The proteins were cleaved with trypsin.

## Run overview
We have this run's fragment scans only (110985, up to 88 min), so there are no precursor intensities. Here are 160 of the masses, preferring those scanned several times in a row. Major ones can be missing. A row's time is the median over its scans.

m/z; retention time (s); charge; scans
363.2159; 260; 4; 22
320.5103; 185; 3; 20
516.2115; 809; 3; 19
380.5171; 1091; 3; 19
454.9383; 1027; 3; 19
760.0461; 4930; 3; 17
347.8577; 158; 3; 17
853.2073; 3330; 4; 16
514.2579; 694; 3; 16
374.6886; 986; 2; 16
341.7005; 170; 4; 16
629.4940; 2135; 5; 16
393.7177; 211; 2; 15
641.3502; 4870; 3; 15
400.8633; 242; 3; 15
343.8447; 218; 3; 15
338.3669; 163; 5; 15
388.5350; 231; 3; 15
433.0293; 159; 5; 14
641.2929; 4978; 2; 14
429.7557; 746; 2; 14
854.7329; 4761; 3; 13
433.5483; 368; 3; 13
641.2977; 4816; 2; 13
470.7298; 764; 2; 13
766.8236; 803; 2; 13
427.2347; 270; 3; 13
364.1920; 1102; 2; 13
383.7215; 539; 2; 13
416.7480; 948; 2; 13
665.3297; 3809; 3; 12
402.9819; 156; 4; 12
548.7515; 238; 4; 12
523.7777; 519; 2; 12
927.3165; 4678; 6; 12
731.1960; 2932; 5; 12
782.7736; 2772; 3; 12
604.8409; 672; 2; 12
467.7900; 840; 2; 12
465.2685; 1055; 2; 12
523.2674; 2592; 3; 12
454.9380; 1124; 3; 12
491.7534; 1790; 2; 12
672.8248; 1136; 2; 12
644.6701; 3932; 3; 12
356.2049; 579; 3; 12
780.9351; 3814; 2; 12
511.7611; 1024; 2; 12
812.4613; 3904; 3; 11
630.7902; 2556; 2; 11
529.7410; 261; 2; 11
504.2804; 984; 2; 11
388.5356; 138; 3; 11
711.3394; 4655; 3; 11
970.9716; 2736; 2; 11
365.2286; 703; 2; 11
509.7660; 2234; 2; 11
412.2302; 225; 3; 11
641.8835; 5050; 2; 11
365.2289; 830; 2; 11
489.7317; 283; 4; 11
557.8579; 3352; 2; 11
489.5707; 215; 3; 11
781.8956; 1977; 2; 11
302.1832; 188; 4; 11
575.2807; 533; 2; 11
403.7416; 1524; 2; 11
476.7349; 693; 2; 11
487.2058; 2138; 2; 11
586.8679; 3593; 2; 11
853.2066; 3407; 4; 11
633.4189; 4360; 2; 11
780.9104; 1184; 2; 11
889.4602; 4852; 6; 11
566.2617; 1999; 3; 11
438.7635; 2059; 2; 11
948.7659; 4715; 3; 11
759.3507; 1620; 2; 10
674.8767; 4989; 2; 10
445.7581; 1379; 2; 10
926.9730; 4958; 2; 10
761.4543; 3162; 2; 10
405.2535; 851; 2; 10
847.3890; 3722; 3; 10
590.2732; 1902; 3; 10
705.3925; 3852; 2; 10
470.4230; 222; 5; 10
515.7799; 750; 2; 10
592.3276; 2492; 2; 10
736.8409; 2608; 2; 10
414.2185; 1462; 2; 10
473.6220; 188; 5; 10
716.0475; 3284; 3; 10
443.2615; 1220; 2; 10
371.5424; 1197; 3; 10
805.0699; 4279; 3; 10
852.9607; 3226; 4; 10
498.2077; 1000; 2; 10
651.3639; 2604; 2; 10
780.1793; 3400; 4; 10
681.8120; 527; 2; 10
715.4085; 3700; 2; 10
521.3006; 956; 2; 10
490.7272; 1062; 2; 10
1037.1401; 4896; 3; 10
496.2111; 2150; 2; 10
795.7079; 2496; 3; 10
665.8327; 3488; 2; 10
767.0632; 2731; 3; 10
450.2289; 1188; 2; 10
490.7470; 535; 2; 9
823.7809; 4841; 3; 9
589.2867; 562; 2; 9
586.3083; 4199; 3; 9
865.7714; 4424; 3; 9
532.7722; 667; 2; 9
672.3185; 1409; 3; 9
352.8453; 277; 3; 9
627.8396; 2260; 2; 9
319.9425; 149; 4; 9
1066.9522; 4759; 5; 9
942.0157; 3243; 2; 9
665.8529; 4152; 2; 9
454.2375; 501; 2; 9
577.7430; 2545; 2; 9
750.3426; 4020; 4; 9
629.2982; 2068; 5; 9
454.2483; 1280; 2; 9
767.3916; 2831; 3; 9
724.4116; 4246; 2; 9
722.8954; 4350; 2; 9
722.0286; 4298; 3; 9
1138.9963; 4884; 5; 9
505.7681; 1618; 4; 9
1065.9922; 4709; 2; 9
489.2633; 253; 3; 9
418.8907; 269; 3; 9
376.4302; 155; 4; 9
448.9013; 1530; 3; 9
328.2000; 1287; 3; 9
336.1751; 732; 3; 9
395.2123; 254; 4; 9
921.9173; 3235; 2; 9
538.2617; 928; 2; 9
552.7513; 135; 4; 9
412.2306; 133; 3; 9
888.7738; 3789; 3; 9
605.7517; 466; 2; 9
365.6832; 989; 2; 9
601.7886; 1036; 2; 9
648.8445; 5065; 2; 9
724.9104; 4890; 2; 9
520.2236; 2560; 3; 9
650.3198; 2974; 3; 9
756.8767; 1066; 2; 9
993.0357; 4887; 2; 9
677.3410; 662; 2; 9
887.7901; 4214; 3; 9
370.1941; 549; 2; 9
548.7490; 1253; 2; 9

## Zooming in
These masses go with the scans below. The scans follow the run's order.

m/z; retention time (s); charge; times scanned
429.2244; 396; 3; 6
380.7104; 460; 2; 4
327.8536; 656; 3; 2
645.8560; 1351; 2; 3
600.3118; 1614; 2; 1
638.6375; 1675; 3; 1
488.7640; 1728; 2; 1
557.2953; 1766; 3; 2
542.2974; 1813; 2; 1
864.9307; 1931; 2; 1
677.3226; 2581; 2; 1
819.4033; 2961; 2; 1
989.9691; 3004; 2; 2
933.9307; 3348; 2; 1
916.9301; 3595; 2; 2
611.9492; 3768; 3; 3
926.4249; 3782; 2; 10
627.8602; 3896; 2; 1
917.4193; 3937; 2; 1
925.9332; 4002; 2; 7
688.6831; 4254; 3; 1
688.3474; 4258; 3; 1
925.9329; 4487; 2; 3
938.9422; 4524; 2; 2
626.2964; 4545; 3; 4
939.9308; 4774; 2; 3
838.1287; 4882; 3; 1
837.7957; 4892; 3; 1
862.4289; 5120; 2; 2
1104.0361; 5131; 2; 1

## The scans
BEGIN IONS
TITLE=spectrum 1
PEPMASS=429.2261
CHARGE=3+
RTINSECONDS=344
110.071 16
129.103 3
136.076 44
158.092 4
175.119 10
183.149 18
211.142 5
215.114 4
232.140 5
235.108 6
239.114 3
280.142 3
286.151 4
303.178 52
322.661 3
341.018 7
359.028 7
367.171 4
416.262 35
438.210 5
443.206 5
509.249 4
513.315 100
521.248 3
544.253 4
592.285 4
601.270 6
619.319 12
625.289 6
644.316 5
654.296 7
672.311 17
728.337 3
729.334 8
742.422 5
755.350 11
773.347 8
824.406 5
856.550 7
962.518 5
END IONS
Annotated peaks: {"513.315": "y5", "303.178": "y3", "136.076": "imm Y", "416.262": "y4", "183.149": "internal-PI-28", "672.311": "b7", "110.071": "imm H", "755.350": "b8-18", "175.119": "y1", "654.296": "b7-18", "601.270": "b6", "235.108": "b2", "962.518": "y10-18", "644.316": "a7", "232.140": "y2", "211.142": "internal-PI", "443.206": "b4", "742.422": "y8", "544.253": "b5", "286.151": "y3-17", "158.092": "y1-17", "367.171": "internal-AHTG", "215.114": "y2-17", "280.142": "internal-AAH", "239.114": "internal-HT"}
Likeliest peptide: YAAHTGATPIAGR
Conf.: 99%
Other possibilities: none

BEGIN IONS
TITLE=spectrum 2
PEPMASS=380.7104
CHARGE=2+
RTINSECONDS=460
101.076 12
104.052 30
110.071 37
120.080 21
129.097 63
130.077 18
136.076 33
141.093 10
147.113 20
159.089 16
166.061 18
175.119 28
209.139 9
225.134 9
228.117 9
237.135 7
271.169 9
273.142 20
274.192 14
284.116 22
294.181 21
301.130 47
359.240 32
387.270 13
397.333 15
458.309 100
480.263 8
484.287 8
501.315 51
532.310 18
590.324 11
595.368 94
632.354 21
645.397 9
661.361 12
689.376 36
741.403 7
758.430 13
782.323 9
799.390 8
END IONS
Annotated peaks: {"501.315": "y4", "689.376": "y6", "104.052": "imm M", "175.119": "y1", "632.354": "y5", "387.270": "y3", "484.287": "y4-17"}
Likeliest peptide: AGMNIVR
Conf.: 99%
Other possibilities: none

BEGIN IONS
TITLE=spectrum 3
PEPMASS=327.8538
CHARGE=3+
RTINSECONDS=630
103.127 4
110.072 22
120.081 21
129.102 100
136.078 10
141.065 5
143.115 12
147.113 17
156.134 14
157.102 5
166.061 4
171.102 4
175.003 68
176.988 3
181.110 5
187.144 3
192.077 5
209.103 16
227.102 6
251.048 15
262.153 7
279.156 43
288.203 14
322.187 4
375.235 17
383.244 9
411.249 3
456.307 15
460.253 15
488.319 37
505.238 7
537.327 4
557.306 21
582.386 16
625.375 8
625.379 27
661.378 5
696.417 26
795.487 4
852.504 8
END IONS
Annotated peaks: {"488.319": "y4", "625.379": "y5", "696.417": "y6", "110.072": "imm H", "375.235": "y3", "852.504": "y8", "262.153": "y2", "322.187": "internal-AHL", "795.487": "y7"}
Likeliest peptide: EGVAHLLSR
Conf.: 99%
Other possibilities: none

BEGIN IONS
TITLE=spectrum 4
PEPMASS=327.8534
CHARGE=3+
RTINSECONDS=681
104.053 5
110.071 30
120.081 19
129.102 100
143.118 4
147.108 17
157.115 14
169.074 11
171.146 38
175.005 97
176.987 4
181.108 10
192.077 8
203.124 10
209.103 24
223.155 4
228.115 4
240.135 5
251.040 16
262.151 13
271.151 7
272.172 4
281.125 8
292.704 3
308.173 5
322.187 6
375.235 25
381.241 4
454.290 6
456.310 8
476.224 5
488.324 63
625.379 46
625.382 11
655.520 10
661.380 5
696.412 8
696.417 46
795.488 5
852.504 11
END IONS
Same precursor as scan 3. The peaks in common include scan 3's y2, y3, y4, y5, y6, y7 and y8.
Annotated peaks: {"488.324": "y4", "625.379": "y5", "696.417": "y6", "110.071": "imm H", "375.235": "y3", "262.151": "y2", "852.504": "y8", "322.187": "internal-AHL", "476.224": "b5-18", "308.173": "internal-VAH", "795.488": "y7"}
Likeliest peptide: EGVAHLLSR
Conf.: 99%
Other possibilities: none

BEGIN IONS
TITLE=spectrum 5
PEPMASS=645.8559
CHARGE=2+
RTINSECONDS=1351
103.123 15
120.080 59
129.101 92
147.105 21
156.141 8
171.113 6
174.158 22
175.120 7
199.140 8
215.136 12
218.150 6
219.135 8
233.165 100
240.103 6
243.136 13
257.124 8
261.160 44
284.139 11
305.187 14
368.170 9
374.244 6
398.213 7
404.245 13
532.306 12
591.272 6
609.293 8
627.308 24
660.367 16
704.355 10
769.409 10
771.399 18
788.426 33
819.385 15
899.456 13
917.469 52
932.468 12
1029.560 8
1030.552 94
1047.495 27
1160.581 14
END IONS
Annotated peaks: {"233.165": "a2", "1030.552": "y9", "129.101": "y1-18", "120.080": "imm F", "917.469": "y8", "261.160": "b2", "788.426": "y7", "771.399": "y7-17", "660.367": "y6", "243.136": "internal-LE", "899.456": "y8-18", "532.306": "y5", "257.124": "internal-QQ", "374.244": "b3", "218.150": "y2"}
Likeliest peptide: FILEQQQVSAK
Conf.: 99%
Other possibilities: none

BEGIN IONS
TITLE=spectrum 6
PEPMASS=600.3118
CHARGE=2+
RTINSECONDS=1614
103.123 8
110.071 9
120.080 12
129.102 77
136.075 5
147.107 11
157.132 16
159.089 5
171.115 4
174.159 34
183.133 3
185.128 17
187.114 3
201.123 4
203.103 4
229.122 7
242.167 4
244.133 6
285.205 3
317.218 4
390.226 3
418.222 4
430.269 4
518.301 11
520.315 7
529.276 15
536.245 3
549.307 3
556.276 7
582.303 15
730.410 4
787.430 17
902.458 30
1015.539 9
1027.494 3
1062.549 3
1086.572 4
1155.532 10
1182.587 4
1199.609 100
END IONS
Annotated peaks: no assignments
Likeliest peptide: unknown

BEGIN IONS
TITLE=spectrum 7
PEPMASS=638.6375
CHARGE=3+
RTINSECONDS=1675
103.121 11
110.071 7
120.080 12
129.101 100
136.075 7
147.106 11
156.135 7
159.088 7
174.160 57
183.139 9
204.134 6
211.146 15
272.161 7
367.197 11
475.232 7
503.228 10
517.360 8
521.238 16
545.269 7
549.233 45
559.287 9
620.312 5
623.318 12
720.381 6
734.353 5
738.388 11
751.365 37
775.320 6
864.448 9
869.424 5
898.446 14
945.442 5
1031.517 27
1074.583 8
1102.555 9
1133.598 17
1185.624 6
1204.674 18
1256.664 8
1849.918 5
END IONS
Annotated peaks: {"751.365": "y6", "898.446": "y7", "120.080": "imm F", "623.318": "y5", "738.388": "b6", "720.381": "b6-18", "734.353": "y6-17", "869.424": "b7"}
Likeliest peptide: EQRPVQMM[Oxidation]FQEATFR
Conf.: 80%
Other possibilities: EQRPVQM[Oxidation]MFQEATFR (prob. 5%)

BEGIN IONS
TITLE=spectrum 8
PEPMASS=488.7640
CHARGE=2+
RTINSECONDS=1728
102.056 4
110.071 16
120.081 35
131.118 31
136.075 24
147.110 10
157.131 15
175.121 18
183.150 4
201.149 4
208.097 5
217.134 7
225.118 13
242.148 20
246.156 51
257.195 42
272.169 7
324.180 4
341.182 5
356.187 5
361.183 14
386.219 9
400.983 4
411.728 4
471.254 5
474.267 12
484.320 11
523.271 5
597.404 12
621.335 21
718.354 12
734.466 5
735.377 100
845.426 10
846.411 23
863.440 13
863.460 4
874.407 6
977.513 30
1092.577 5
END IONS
Annotated peaks: {"735.377": "y6", "246.156": "y2", "120.081": "imm F", "846.411": "y7-17", "621.335": "y5", "242.148": "b2", "175.121": "y1", "361.183": "y3", "863.440": "y7", "718.354": "y6-17", "474.267": "y4", "845.426": "y7-18", "356.187": "b3"}
Likeliest peptide: LQNFLDAR
Conf.: 99%
Other possibilities: none

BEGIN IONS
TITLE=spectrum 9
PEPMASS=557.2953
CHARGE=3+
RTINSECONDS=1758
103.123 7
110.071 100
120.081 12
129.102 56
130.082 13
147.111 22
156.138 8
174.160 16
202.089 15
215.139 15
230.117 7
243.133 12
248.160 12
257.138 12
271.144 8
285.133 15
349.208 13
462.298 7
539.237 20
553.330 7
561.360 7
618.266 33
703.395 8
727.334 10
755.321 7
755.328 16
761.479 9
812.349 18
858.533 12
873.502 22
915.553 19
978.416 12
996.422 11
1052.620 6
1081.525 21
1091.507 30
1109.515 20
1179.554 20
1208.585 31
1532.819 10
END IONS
Annotated peaks: {"110.071": "imm H", "129.102": "y1-18", "618.266": "b5", "1208.585": "b11", "1091.507": "b10-18", "147.111": "y1", "1081.525": "a10", "1109.515": "b10", "915.553": "y9", "812.349": "b7", "755.328": "b6", "285.133": "b2", "215.139": "internal-IT", "349.208": "y3", "120.081": "imm F", "978.416": "b9-18", "858.533": "y8", "248.160": "y2", "257.138": "a2", "996.422": "b9", "727.334": "a6", "1532.819": "y14", "761.479": "y7", "561.360": "y5", "462.298": "y4", "1052.620": "y10"}
Likeliest peptide: HFEGFHGPSIVITTK
Conf.: 99%
Other possibilities: none

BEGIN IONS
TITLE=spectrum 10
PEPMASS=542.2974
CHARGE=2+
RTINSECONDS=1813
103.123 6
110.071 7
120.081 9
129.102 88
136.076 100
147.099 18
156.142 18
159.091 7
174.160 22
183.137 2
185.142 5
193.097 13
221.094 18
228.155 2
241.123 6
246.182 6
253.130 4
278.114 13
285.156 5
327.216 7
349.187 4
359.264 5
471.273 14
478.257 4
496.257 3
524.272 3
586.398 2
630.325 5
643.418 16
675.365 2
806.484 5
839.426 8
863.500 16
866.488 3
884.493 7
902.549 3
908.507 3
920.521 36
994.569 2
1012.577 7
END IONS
Annotated peaks: {"136.076": "imm Y", "129.102": "y1-18", "920.521": "y9", "221.094": "b2", "643.418": "y6", "863.500": "y8", "278.114": "b3", "193.097": "a2", "246.182": "y2", "285.156": "internal-GNL", "806.484": "y7", "359.264": "y3", "586.398": "y5"}
Likeliest peptide: YGGYGNLLVK
Conf.: 99%
Other possibilities: none

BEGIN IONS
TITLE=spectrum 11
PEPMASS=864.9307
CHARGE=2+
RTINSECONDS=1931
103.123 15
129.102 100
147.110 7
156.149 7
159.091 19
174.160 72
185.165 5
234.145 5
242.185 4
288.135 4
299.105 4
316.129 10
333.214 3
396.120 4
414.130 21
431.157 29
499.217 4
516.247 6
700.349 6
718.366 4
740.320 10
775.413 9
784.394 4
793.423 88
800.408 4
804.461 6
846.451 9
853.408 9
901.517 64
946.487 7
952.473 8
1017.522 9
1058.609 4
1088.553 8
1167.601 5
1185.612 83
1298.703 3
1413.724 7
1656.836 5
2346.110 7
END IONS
Annotated peaks: {"129.102": "y1-18", "1185.612": "y11", "431.157": "b3", "159.091": "imm W", "316.129": "b2", "1017.522": "y9", "1088.553": "y10", "1413.724": "y13", "946.487": "y8", "234.145": "y2", "1167.601": "y11-18", "288.135": "a2", "800.408": "y7-17", "1298.703": "y12", "333.214": "y3"}
Likeliest peptide: WEDLPAAEQQDIVSK
Conf.: 90%
Other possibilities: none

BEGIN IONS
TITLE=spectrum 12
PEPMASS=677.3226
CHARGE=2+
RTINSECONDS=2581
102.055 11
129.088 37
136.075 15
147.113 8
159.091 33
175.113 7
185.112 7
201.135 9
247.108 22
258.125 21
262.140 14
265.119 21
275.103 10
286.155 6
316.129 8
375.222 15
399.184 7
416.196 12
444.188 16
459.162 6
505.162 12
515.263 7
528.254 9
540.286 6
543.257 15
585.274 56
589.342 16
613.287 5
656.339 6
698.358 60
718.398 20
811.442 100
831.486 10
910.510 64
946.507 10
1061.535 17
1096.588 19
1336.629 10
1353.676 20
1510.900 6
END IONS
Annotated peaks: {"265.119": "a2", "718.398": "y6", "1061.535": "y9", "375.222": "y3", "136.075": "imm Y", "262.140": "y2", "505.162": "b4-18", "102.055": "a1", "946.507": "y8", "275.103": "b2-18", "831.486": "y7", "147.113": "y1"}
Likeliest peptide: EYDDLETIIDK
Conf.: 99%
Other possibilities: none

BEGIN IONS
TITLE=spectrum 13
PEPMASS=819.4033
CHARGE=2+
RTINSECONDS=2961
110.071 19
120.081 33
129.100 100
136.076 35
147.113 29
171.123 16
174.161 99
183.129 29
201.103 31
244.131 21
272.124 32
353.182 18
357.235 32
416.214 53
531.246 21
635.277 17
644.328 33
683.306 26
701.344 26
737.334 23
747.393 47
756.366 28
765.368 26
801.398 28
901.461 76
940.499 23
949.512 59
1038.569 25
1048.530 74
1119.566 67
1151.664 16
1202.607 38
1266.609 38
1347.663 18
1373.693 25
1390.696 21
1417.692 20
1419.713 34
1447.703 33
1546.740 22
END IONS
Annotated peaks: {"901.461": "y9", "1048.530": "y10", "1119.566": "y11", "416.214": "y4", "1202.607": "y12-64", "1266.609": "y12", "120.081": "imm F", "644.328": "y6", "272.124": "b3", "147.113": "y1", "244.131": "a3", "531.246": "y5", "353.182": "b4-18", "1347.663": "y13-18"}
Likeliest peptide: EAAVM[Oxidation]AFGSILDGPDK picked at isotope +1
Conf.: 99%
Other possibilities: none

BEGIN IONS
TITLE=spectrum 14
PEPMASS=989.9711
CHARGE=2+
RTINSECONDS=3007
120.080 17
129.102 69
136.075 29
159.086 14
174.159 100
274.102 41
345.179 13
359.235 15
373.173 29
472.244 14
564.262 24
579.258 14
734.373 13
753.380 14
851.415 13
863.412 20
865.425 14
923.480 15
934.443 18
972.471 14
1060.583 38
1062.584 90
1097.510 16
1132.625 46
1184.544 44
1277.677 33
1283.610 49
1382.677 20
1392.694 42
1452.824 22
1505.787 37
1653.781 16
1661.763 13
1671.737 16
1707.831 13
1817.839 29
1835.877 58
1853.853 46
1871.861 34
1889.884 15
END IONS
Annotated peaks: {"129.102": "y1-18", "1283.610": "y12", "1184.544": "y11", "136.075": "imm Y", "564.262": "y5", "863.412": "y8", "1382.677": "y13", "934.443": "y9", "120.080": "imm F", "1097.510": "y10", "579.258": "b6-18", "734.373": "y7"}
Likeliest peptide: FGYGTAVVSYAEAVSESNK
Conf.: 90%
Other possibilities: none

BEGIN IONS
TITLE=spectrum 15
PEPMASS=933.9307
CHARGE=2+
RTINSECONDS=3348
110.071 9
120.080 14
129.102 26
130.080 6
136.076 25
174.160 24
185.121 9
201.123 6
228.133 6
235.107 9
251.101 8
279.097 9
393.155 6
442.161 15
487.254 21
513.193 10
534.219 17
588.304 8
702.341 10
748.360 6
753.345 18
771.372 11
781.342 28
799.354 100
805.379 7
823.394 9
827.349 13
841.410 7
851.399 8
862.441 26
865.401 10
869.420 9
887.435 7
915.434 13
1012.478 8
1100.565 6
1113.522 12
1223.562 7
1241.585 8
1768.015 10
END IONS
Annotated peaks: no assignments
Likeliest peptide: unknown

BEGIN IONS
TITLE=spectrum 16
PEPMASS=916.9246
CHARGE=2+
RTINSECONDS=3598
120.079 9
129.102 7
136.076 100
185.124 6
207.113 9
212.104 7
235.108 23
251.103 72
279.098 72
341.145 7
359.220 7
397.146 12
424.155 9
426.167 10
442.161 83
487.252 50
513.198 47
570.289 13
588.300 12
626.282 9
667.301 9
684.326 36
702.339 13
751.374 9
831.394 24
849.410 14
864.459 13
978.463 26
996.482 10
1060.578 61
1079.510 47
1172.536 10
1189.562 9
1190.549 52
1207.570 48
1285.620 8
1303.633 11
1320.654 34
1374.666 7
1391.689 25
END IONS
Annotated peaks: no assignments
Likeliest peptide: no peptide assigned

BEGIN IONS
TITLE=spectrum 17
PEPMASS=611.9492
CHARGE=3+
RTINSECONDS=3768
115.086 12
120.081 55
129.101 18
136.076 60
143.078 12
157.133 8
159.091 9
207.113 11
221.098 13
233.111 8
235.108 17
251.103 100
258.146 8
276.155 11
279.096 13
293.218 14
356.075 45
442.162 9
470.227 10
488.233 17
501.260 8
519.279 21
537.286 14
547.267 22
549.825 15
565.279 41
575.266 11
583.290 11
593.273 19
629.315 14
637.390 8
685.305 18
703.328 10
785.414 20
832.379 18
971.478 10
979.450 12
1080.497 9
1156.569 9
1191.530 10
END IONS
Annotated peaks: {"251.103": "a2", "136.076": "imm Y", "120.081": "imm F", "129.101": "y1-18", "685.305": "y6", "832.379": "y7", "235.108": "internal-YA", "279.096": "b2", "979.450": "y8", "276.155": "y2", "207.113": "internal-YA-28", "1191.530": "y10-17", "470.227": "y4", "442.162": "b3", "1080.497": "y9", "258.146": "y2-18"}
Likeliest peptide: DYYALQTFFNTPN[Ammonia-loss]EK
Conf.: 60%
Other possibilities: DYYALQTFFN[Ammonia-loss]TPNEK (prob. 15%)

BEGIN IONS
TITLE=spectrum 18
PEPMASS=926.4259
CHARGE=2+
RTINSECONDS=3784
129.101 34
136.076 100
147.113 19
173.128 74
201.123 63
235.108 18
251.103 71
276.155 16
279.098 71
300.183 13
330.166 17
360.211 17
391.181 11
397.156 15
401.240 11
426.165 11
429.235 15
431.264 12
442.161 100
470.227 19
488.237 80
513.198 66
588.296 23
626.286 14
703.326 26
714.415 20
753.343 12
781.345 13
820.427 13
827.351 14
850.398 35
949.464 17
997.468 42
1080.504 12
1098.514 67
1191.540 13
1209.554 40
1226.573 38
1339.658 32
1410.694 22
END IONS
Annotated peaks: {"136.076": "imm Y", "442.161": "b3", "488.237": "y4", "279.098": "b2", "251.103": "a2", "1098.514": "y9", "513.198": "b4", "997.468": "y8", "1209.554": "y10-17", "1226.573": "y10", "850.398": "y7", "129.101": "y1-18", "1339.658": "y11", "703.326": "y6", "1410.694": "y12", "147.113": "y1", "470.227": "y4-18", "235.108": "internal-YA", "276.155": "y2", "626.286": "b5", "1080.504": "y9-18", "391.181": "y3"}
Likeliest peptide: DYYALQTFFNTPN[Deamidated]EK
Conf.: 95%
Other possibilities: none

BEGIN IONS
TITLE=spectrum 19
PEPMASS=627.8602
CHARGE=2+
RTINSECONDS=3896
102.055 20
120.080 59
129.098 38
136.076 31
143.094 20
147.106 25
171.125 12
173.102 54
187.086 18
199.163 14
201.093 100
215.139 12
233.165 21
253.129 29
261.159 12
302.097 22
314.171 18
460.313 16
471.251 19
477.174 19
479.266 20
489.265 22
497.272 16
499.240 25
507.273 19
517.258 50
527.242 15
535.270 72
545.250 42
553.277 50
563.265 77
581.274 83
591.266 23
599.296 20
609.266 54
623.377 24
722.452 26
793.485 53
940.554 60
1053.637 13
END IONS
Annotated peaks: {"940.554": "y8", "120.080": "imm F", "793.485": "y7", "136.076": "imm Y", "722.452": "y6", "623.377": "y5", "102.055": "imm E", "314.171": "b3", "460.313": "y4", "1053.637": "y9"}
Likeliest peptide: AEIFAVYSLLK picked at isotope +1
Conf.: 99%
Other possibilities: none

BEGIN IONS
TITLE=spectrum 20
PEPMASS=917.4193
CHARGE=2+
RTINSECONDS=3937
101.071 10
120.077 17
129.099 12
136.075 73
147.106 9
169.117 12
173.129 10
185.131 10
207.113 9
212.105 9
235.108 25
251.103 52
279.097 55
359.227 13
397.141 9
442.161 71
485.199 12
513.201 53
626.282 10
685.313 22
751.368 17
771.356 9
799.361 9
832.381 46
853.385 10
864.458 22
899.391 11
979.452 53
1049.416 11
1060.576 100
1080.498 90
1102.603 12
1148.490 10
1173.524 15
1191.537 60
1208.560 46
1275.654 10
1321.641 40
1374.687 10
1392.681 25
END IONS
Annotated peaks: {"1080.498": "y9", "136.075": "imm Y", "442.161": "b3", "1191.537": "y10-17", "279.097": "b2", "513.201": "b4", "979.452": "y8", "251.103": "a2", "832.381": "y7", "1208.560": "y10", "1321.641": "y11", "1392.681": "y12", "235.108": "internal-YA", "685.313": "y6", "485.199": "a4", "626.282": "b5", "101.071": "imm Q", "212.105": "internal-PN", "207.113": "internal-YA-28"}
Likeliest peptide: DYYALQTFFN[Ammonia-loss]TPNEK
Conf.: 35%
Other possibilities: DYYALQTFFNTPN[Ammonia-loss]EK (prob. 35%)

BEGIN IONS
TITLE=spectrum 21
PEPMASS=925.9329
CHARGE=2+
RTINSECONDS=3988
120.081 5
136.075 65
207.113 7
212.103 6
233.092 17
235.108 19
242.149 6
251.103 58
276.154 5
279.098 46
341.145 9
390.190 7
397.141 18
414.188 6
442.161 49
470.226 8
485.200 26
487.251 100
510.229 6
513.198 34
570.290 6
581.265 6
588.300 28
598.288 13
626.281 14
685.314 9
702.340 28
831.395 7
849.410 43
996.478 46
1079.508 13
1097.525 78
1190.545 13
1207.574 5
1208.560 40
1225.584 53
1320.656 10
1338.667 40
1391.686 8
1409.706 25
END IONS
Against scan 18, this peptide measures about 0.99 Da lighter. Shared peaks include that scan's b2, b3, b4, b5 and y2. Moved by the same mass: scan 18's y4 to 487.251, y6 to 702.340, y7 to 849.410, y8 to 996.478, y9 to 1097.525.
Annotated peaks: {"487.251": "y4", "1097.525": "y9", "136.075": "imm Y", "251.103": "a2", "1225.584": "y10", "442.161": "b3", "279.098": "b2", "996.478": "y8", "849.410": "y7", "1338.667": "y11", "1208.560": "y10-17", "513.198": "b4", "702.340": "y6", "588.300": "y5", "485.200": "a4", "1409.706": "y12", "235.108": "internal-YA", "626.281": "b5", "1079.508": "y9-18", "598.288": "a5", "1320.656": "y11-18", "341.145": "internal-PNE", "685.314": "y6-17", "470.226": "y4-17", "1391.686": "y12-18", "207.113": "internal-YA-28", "831.395": "y7-18", "570.290": "y5-18", "242.149": "internal-LQ", "212.103": "internal-PN", "276.154": "y2", "120.081": "imm F", "1207.574": "y10-18"}
Likeliest peptide: DYYALQTFFNTPNEK
Conf.: 99%
Other possibilities: none

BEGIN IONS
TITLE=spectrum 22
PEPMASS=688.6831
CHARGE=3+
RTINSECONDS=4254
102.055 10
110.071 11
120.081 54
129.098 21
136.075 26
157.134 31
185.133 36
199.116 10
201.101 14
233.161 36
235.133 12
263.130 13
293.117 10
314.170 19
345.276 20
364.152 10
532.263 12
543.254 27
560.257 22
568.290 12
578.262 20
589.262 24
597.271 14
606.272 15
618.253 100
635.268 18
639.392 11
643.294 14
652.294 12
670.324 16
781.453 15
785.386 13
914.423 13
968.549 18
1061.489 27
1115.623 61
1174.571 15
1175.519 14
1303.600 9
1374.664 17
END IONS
Annotated peaks: {"120.081": "imm F", "157.134": "a2", "1061.489": "y9", "543.254": "y5", "136.075": "imm Y", "314.170": "b3", "1374.664": "y12", "1174.571": "y10", "785.386": "y7", "914.423": "y8", "110.071": "imm H", "364.152": "internal-AEY", "102.055": "imm E", "1303.600": "y11"}
Likeliest peptide: LAEYVLAELFELEHSDGK picked at isotope +1
Conf.: 90%
Other possibilities: none

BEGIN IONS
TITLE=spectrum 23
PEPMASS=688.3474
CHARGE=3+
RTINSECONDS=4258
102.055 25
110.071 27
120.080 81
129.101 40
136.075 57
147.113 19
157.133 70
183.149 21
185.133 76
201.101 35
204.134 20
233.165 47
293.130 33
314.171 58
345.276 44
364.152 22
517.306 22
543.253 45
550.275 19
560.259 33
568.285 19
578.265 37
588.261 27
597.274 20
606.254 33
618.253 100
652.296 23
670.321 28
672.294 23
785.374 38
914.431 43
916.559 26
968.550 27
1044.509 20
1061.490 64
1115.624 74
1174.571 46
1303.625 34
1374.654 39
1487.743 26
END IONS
Annotated peaks: {"120.080": "imm F", "157.133": "a2", "1061.490": "y9", "314.171": "b3", "136.075": "imm Y", "1174.571": "y10", "543.253": "y5", "914.431": "y8", "129.101": "y1-18", "1374.654": "y12", "785.374": "y7", "1303.625": "y11", "110.071": "imm H", "1487.743": "y13", "102.055": "imm E", "672.294": "y6", "364.152": "internal-AEY", "204.134": "y2", "147.113": "y1"}
Likeliest peptide: LAEYVLAELFELEHSDGK
Conf.: 99%
Other possibilities: none

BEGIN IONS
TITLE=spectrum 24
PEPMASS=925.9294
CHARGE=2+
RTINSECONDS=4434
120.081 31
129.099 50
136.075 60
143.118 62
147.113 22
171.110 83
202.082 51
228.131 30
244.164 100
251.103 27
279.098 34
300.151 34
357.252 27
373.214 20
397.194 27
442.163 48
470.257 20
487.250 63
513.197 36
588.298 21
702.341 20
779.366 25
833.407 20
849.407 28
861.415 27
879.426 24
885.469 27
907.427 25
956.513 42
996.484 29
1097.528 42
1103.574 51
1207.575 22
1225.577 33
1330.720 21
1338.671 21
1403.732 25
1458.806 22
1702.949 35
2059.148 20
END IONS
Same precursor as scan 21, but 7 min later. Recurring here: scan 21's y4, y5, y6, y7, y8, y9, y10 and y11.
Annotated peaks: {"487.250": "y4", "136.075": "imm Y", "442.163": "b3", "1097.528": "y9", "513.197": "b4", "279.098": "b2", "1225.577": "y10", "120.081": "imm F", "996.484": "y8", "849.407": "y7", "251.103": "a2", "147.113": "y1", "1207.575": "y10-18", "588.298": "y5", "1338.671": "y11", "702.341": "y6"}
Likeliest peptide: DYYALQTFFNTPNEK
Conf.: 99%
Other possibilities: none

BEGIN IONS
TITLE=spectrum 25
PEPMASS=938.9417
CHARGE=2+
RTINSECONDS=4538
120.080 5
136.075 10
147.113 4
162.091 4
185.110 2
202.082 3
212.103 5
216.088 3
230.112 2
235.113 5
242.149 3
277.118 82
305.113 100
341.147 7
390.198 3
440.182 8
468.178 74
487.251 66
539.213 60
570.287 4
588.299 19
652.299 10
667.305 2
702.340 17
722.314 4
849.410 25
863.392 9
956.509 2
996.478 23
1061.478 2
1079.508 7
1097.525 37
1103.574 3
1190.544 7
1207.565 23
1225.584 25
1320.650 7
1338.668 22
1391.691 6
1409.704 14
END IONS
Against scan 21, this peptide measures about 26.02 Da heavier. Recurring here: scan 21's y5, y6, y7, y8, y9, y10, y11 and y12. Moved by the same mass: scan 21's b2 to 305.113, b3 to 468.178, b4 to 539.213, b5 to 652.299.
Annotated peaks: {"305.113": "b2", "277.118": "a2", "468.178": "b3", "487.251": "y4", "539.213": "b4", "1097.525": "y9", "1225.584": "y10", "849.410": "y7", "996.478": "y8", "1207.565": "y10-18", "1338.668": "y11", "588.299": "y5", "702.340": "y6", "1409.704": "y12", "136.075": "imm Y", "652.299": "b5", "863.392": "b7-18", "440.182": "a3", "1320.650": "y11-18", "1079.508": "y9-18", "341.147": "internal-PNE", "1391.691": "y12-18", "212.103": "internal-PN", "120.080": "imm F", "147.113": "y1", "570.287": "y5-18", "390.198": "y3", "242.149": "internal-LQ", "230.112": "internal-QT"}
Likeliest peptide: [Delta:H(2)C(2)]-DYYALQTFFNTPNEK
Conf.: 90%
Other possibilities: none

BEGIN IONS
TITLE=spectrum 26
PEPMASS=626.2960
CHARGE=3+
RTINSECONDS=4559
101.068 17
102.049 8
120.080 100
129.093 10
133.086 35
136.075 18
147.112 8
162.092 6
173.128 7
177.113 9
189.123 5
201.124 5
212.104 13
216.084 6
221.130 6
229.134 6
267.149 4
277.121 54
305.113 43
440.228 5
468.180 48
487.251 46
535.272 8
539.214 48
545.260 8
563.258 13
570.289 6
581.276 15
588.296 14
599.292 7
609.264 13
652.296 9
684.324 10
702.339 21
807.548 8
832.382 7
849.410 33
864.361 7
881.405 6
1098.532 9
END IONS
Same neutral mass as scan 25, in a different charge state and at about the same time. Recurring here: that scan's b3, b4, b5, y1, y4, y5, y6 and y7.
Annotated peaks: {"120.080": "imm F", "277.121": "a2", "539.214": "b4", "468.180": "b3", "487.251": "y4", "305.113": "b2", "849.410": "y7", "702.339": "y6", "136.075": "imm Y", "588.296": "y5", "212.104": "internal-PN", "684.324": "y6-18", "652.296": "b5", "147.112": "y1", "832.382": "y7-17", "570.289": "y5-18", "881.405": "b7"}
Likeliest peptide: [Delta:H(2)C(2)]-DYYALQTFFNTPNEK
Conf.: 90%
Other possibilities: none

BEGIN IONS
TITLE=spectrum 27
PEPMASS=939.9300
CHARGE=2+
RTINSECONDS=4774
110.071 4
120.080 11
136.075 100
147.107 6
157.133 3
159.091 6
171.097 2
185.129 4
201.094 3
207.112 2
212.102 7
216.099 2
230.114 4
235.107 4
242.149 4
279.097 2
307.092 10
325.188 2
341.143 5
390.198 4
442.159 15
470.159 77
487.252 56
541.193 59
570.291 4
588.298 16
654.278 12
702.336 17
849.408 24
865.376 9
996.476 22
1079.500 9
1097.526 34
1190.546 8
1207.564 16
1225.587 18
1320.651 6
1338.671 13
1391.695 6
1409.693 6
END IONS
Relative to scan 21, this peptide measures about 27.99 Da heavier. Shared peaks include scan 21's y5, y6, y7, y8, y9, y10, y11 and y12. Moved by the same mass: that scan's b2 to 307.092, b3 to 470.159, b4 to 541.193, b5 to 654.278.
Annotated peaks: {"136.075": "imm Y", "470.159": "b3", "541.193": "b4", "487.252": "y4", "1097.526": "y9", "849.408": "y7", "996.476": "y8", "1225.587": "y10", "702.336": "y6", "1207.564": "y10-18", "588.298": "y5", "442.159": "a3", "1338.671": "y11", "654.278": "b5", "120.080": "imm F", "307.092": "b2", "865.376": "b7-18", "212.102": "internal-PN", "1409.693": "y12", "1320.651": "y11-18", "1391.695": "y12-18", "341.143": "internal-PNE", "185.129": "internal-AL", "230.114": "internal-QT", "570.291": "y5-18", "390.198": "y3", "235.107": "internal-YA", "242.149": "internal-LQ", "157.133": "internal-AL-28", "216.099": "internal-NT", "207.112": "internal-YA-28", "279.097": "a2"}
Likeliest peptide: [Formyl]-DYYALQTFFNTPNEK
Conf.: 90%
Other possibilities: none

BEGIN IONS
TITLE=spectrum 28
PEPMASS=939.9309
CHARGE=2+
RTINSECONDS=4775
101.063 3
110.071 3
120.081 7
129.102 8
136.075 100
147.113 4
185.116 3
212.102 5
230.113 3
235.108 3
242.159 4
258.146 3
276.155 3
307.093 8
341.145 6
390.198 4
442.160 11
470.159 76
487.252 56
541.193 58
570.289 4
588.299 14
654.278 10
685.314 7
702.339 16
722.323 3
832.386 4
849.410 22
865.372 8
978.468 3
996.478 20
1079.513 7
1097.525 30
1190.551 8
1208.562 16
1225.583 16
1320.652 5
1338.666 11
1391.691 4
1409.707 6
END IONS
The same precursor as scan 27 and at about the same time. Recurring here: scan 27's y5, y6, y7, y8, y9, y10, y11 and y12.
Annotated peaks: {"136.075": "imm Y", "470.159": "b3", "541.193": "b4", "487.252": "y4", "1097.525": "y9", "849.410": "y7", "996.478": "y8", "1225.583": "y10", "702.339": "y6", "1208.562": "y10-17", "588.299": "y5", "1338.666": "y11", "442.160": "a3", "654.278": "b5", "307.093": "b2", "865.372": "b7-18", "129.102": "y1-18", "1079.513": "y9-18", "120.081": "imm F", "685.314": "y6-17", "341.145": "internal-PNE", "1409.707": "y12", "212.102": "internal-PN", "1320.652": "y11-18", "832.386": "y7-17", "147.113": "y1", "1391.691": "y12-18", "570.289": "y5-18", "390.198": "y3", "276.155": "y2", "230.113": "internal-QT", "978.468": "y8-18", "235.108": "internal-YA", "258.146": "y2-18"}
Likeliest peptide: [Formyl]-DYYALQTFFNTPNEK
Conf.: 90%
Other possibilities: none

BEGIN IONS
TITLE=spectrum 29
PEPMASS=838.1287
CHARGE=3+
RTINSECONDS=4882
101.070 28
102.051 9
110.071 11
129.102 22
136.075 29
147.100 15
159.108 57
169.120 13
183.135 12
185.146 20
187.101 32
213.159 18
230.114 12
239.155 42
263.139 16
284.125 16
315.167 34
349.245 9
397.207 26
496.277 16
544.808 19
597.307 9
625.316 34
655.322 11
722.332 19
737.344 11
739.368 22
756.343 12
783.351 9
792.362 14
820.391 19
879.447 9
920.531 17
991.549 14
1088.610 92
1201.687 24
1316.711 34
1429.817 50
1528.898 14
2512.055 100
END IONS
Annotated peaks: {"1088.610": "y10", "1429.817": "y13", "315.167": "b3", "1316.711": "y12", "101.070": "imm Q", "397.207": "internal-DLPA", "1201.687": "y11", "129.102": "y1-18", "544.808": "y10(2+)", "920.531": "y8", "496.277": "y9(2+)", "1528.898": "y14", "991.549": "y9"}
Likeliest peptide: SVQLDEPTLVLDLPAEVQAAFKK picked at isotope +1
Conf.: 90%
Other possibilities: none

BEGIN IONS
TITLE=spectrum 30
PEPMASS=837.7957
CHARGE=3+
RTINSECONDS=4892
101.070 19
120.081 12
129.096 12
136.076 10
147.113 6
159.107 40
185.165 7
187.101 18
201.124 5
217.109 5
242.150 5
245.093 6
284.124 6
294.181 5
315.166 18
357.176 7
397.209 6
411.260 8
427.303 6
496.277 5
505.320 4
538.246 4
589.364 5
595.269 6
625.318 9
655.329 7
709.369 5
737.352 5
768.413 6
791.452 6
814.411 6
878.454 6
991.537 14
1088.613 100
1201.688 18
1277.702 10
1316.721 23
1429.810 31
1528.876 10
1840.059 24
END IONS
Annotated peaks: {"1088.613": "y10", "1429.810": "y13", "1840.059": "y17", "1316.721": "y12", "101.070": "imm Q", "1201.688": "y11", "315.166": "b3", "120.081": "imm F", "1528.876": "y14", "411.260": "internal-PTLV", "357.176": "internal-QLD", "397.209": "internal-DLPA", "147.113": "y1", "242.150": "internal-QL"}
Likeliest peptide: SVQLDEPTLVLDLPAEVQAAFKK
Conf.: 90%
Other possibilities: none

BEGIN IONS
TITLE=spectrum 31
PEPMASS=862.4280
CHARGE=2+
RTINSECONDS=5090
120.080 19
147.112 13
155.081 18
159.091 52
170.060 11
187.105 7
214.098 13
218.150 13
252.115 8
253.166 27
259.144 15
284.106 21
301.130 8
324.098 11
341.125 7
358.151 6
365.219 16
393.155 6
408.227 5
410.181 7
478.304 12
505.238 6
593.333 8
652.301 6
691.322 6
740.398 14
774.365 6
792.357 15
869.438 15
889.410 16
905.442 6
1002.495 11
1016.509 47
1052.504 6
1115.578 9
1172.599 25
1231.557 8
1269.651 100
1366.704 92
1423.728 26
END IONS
Annotated peaks: {"1269.651": "y11", "1366.704": "y12", "159.091": "imm W", "1016.509": "y8", "1423.728": "y13", "1172.599": "y10", "284.106": "b2-17", "120.080": "imm F", "155.081": "internal-GP", "365.219": "y3", "869.438": "y7", "740.398": "y6", "218.150": "y2", "147.112": "y1", "478.304": "y4", "1115.578": "y9", "301.130": "b2", "593.333": "y5", "341.125": "b3-17", "358.151": "b3", "691.322": "b7-17"}
Likeliest peptide: WNGPPGVFEFDIFAK
Conf.: 99%
Other possibilities: none

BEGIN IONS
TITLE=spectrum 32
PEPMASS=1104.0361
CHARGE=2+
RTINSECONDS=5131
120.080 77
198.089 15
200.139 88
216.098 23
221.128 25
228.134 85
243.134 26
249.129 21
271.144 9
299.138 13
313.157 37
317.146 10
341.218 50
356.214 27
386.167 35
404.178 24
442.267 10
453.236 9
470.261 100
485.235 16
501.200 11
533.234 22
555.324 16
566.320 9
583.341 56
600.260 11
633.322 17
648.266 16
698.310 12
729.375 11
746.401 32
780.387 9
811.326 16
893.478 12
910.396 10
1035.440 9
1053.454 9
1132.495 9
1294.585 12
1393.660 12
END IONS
Annotated peaks: {"470.261": "b4", "200.139": "a2", "228.134": "b2", "120.080": "imm F", "583.341": "b5", "341.218": "b3", "313.157": "y2", "243.134": "internal-IE", "404.178": "internal-STNT", "216.098": "internal-TN", "198.089": "internal-TN-18", "299.138": "internal-TNT-18", "893.478": "b7", "698.310": "y6-18", "729.375": "b6-17", "317.146": "internal-TNT", "442.267": "a4", "453.236": "b4-17", "566.320": "b5-17"}
Likeliest peptide: NIIELYFDNGNVVSTNTFF
Conf.: 90%
Other possibilities: none

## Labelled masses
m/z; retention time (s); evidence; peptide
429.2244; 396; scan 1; YAAHTGATPIAGR
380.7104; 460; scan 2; AGMNIVR
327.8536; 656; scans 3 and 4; EGVAHLLSR
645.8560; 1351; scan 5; FILEQQQVSAK
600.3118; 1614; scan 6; not assigned
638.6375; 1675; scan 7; EQRPVQMM[Oxidation]FQEATFR (site uncertain)
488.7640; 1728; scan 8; LQNFLDAR
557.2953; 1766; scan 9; HFEGFHGPSIVITTK
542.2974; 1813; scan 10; YGGYGNLLVK
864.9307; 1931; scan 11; WEDLPAAEQQDIVSK
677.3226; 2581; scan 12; EYDDLETIIDK
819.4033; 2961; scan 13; EAAVM[Oxidation]AFGSILDGPDK picked at isotope +1
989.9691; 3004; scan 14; FGYGTAVVSYAEAVSESNK
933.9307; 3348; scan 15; not assigned
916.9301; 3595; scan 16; not assigned
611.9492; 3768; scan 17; DYYALQTFFNTPN[Ammonia-loss]EK (uncertain)
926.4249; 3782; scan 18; DYYALQTFFNTPN[Deamidated]EK
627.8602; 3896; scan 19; AEIFAVYSLLK picked at isotope +1
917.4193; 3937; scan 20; DYYALQTFFN[Ammonia-loss]TPNEK (only a guess)
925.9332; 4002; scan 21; DYYALQTFFNTPNEK
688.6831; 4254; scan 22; LAEYVLAELFELEHSDGK picked at isotope +1
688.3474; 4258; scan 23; LAEYVLAELFELEHSDGK
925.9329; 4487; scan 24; DYYALQTFFNTPNEK
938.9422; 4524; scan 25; [Delta:H(2)C(2)]-DYYALQTFFNTPNEK
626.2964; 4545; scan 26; [Delta:H(2)C(2)]-DYYALQTFFNTPNEK
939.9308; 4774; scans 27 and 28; [Formyl]-DYYALQTFFNTPNEK
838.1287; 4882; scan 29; SVQLDEPTLVLDLPAEVQAAFKK picked at isotope +1
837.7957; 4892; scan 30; SVQLDEPTLVLDLPAEVQAAFKK
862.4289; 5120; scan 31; WNGPPGVFEFDIFAK
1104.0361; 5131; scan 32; NIIELYFDNGNVVSTNTFF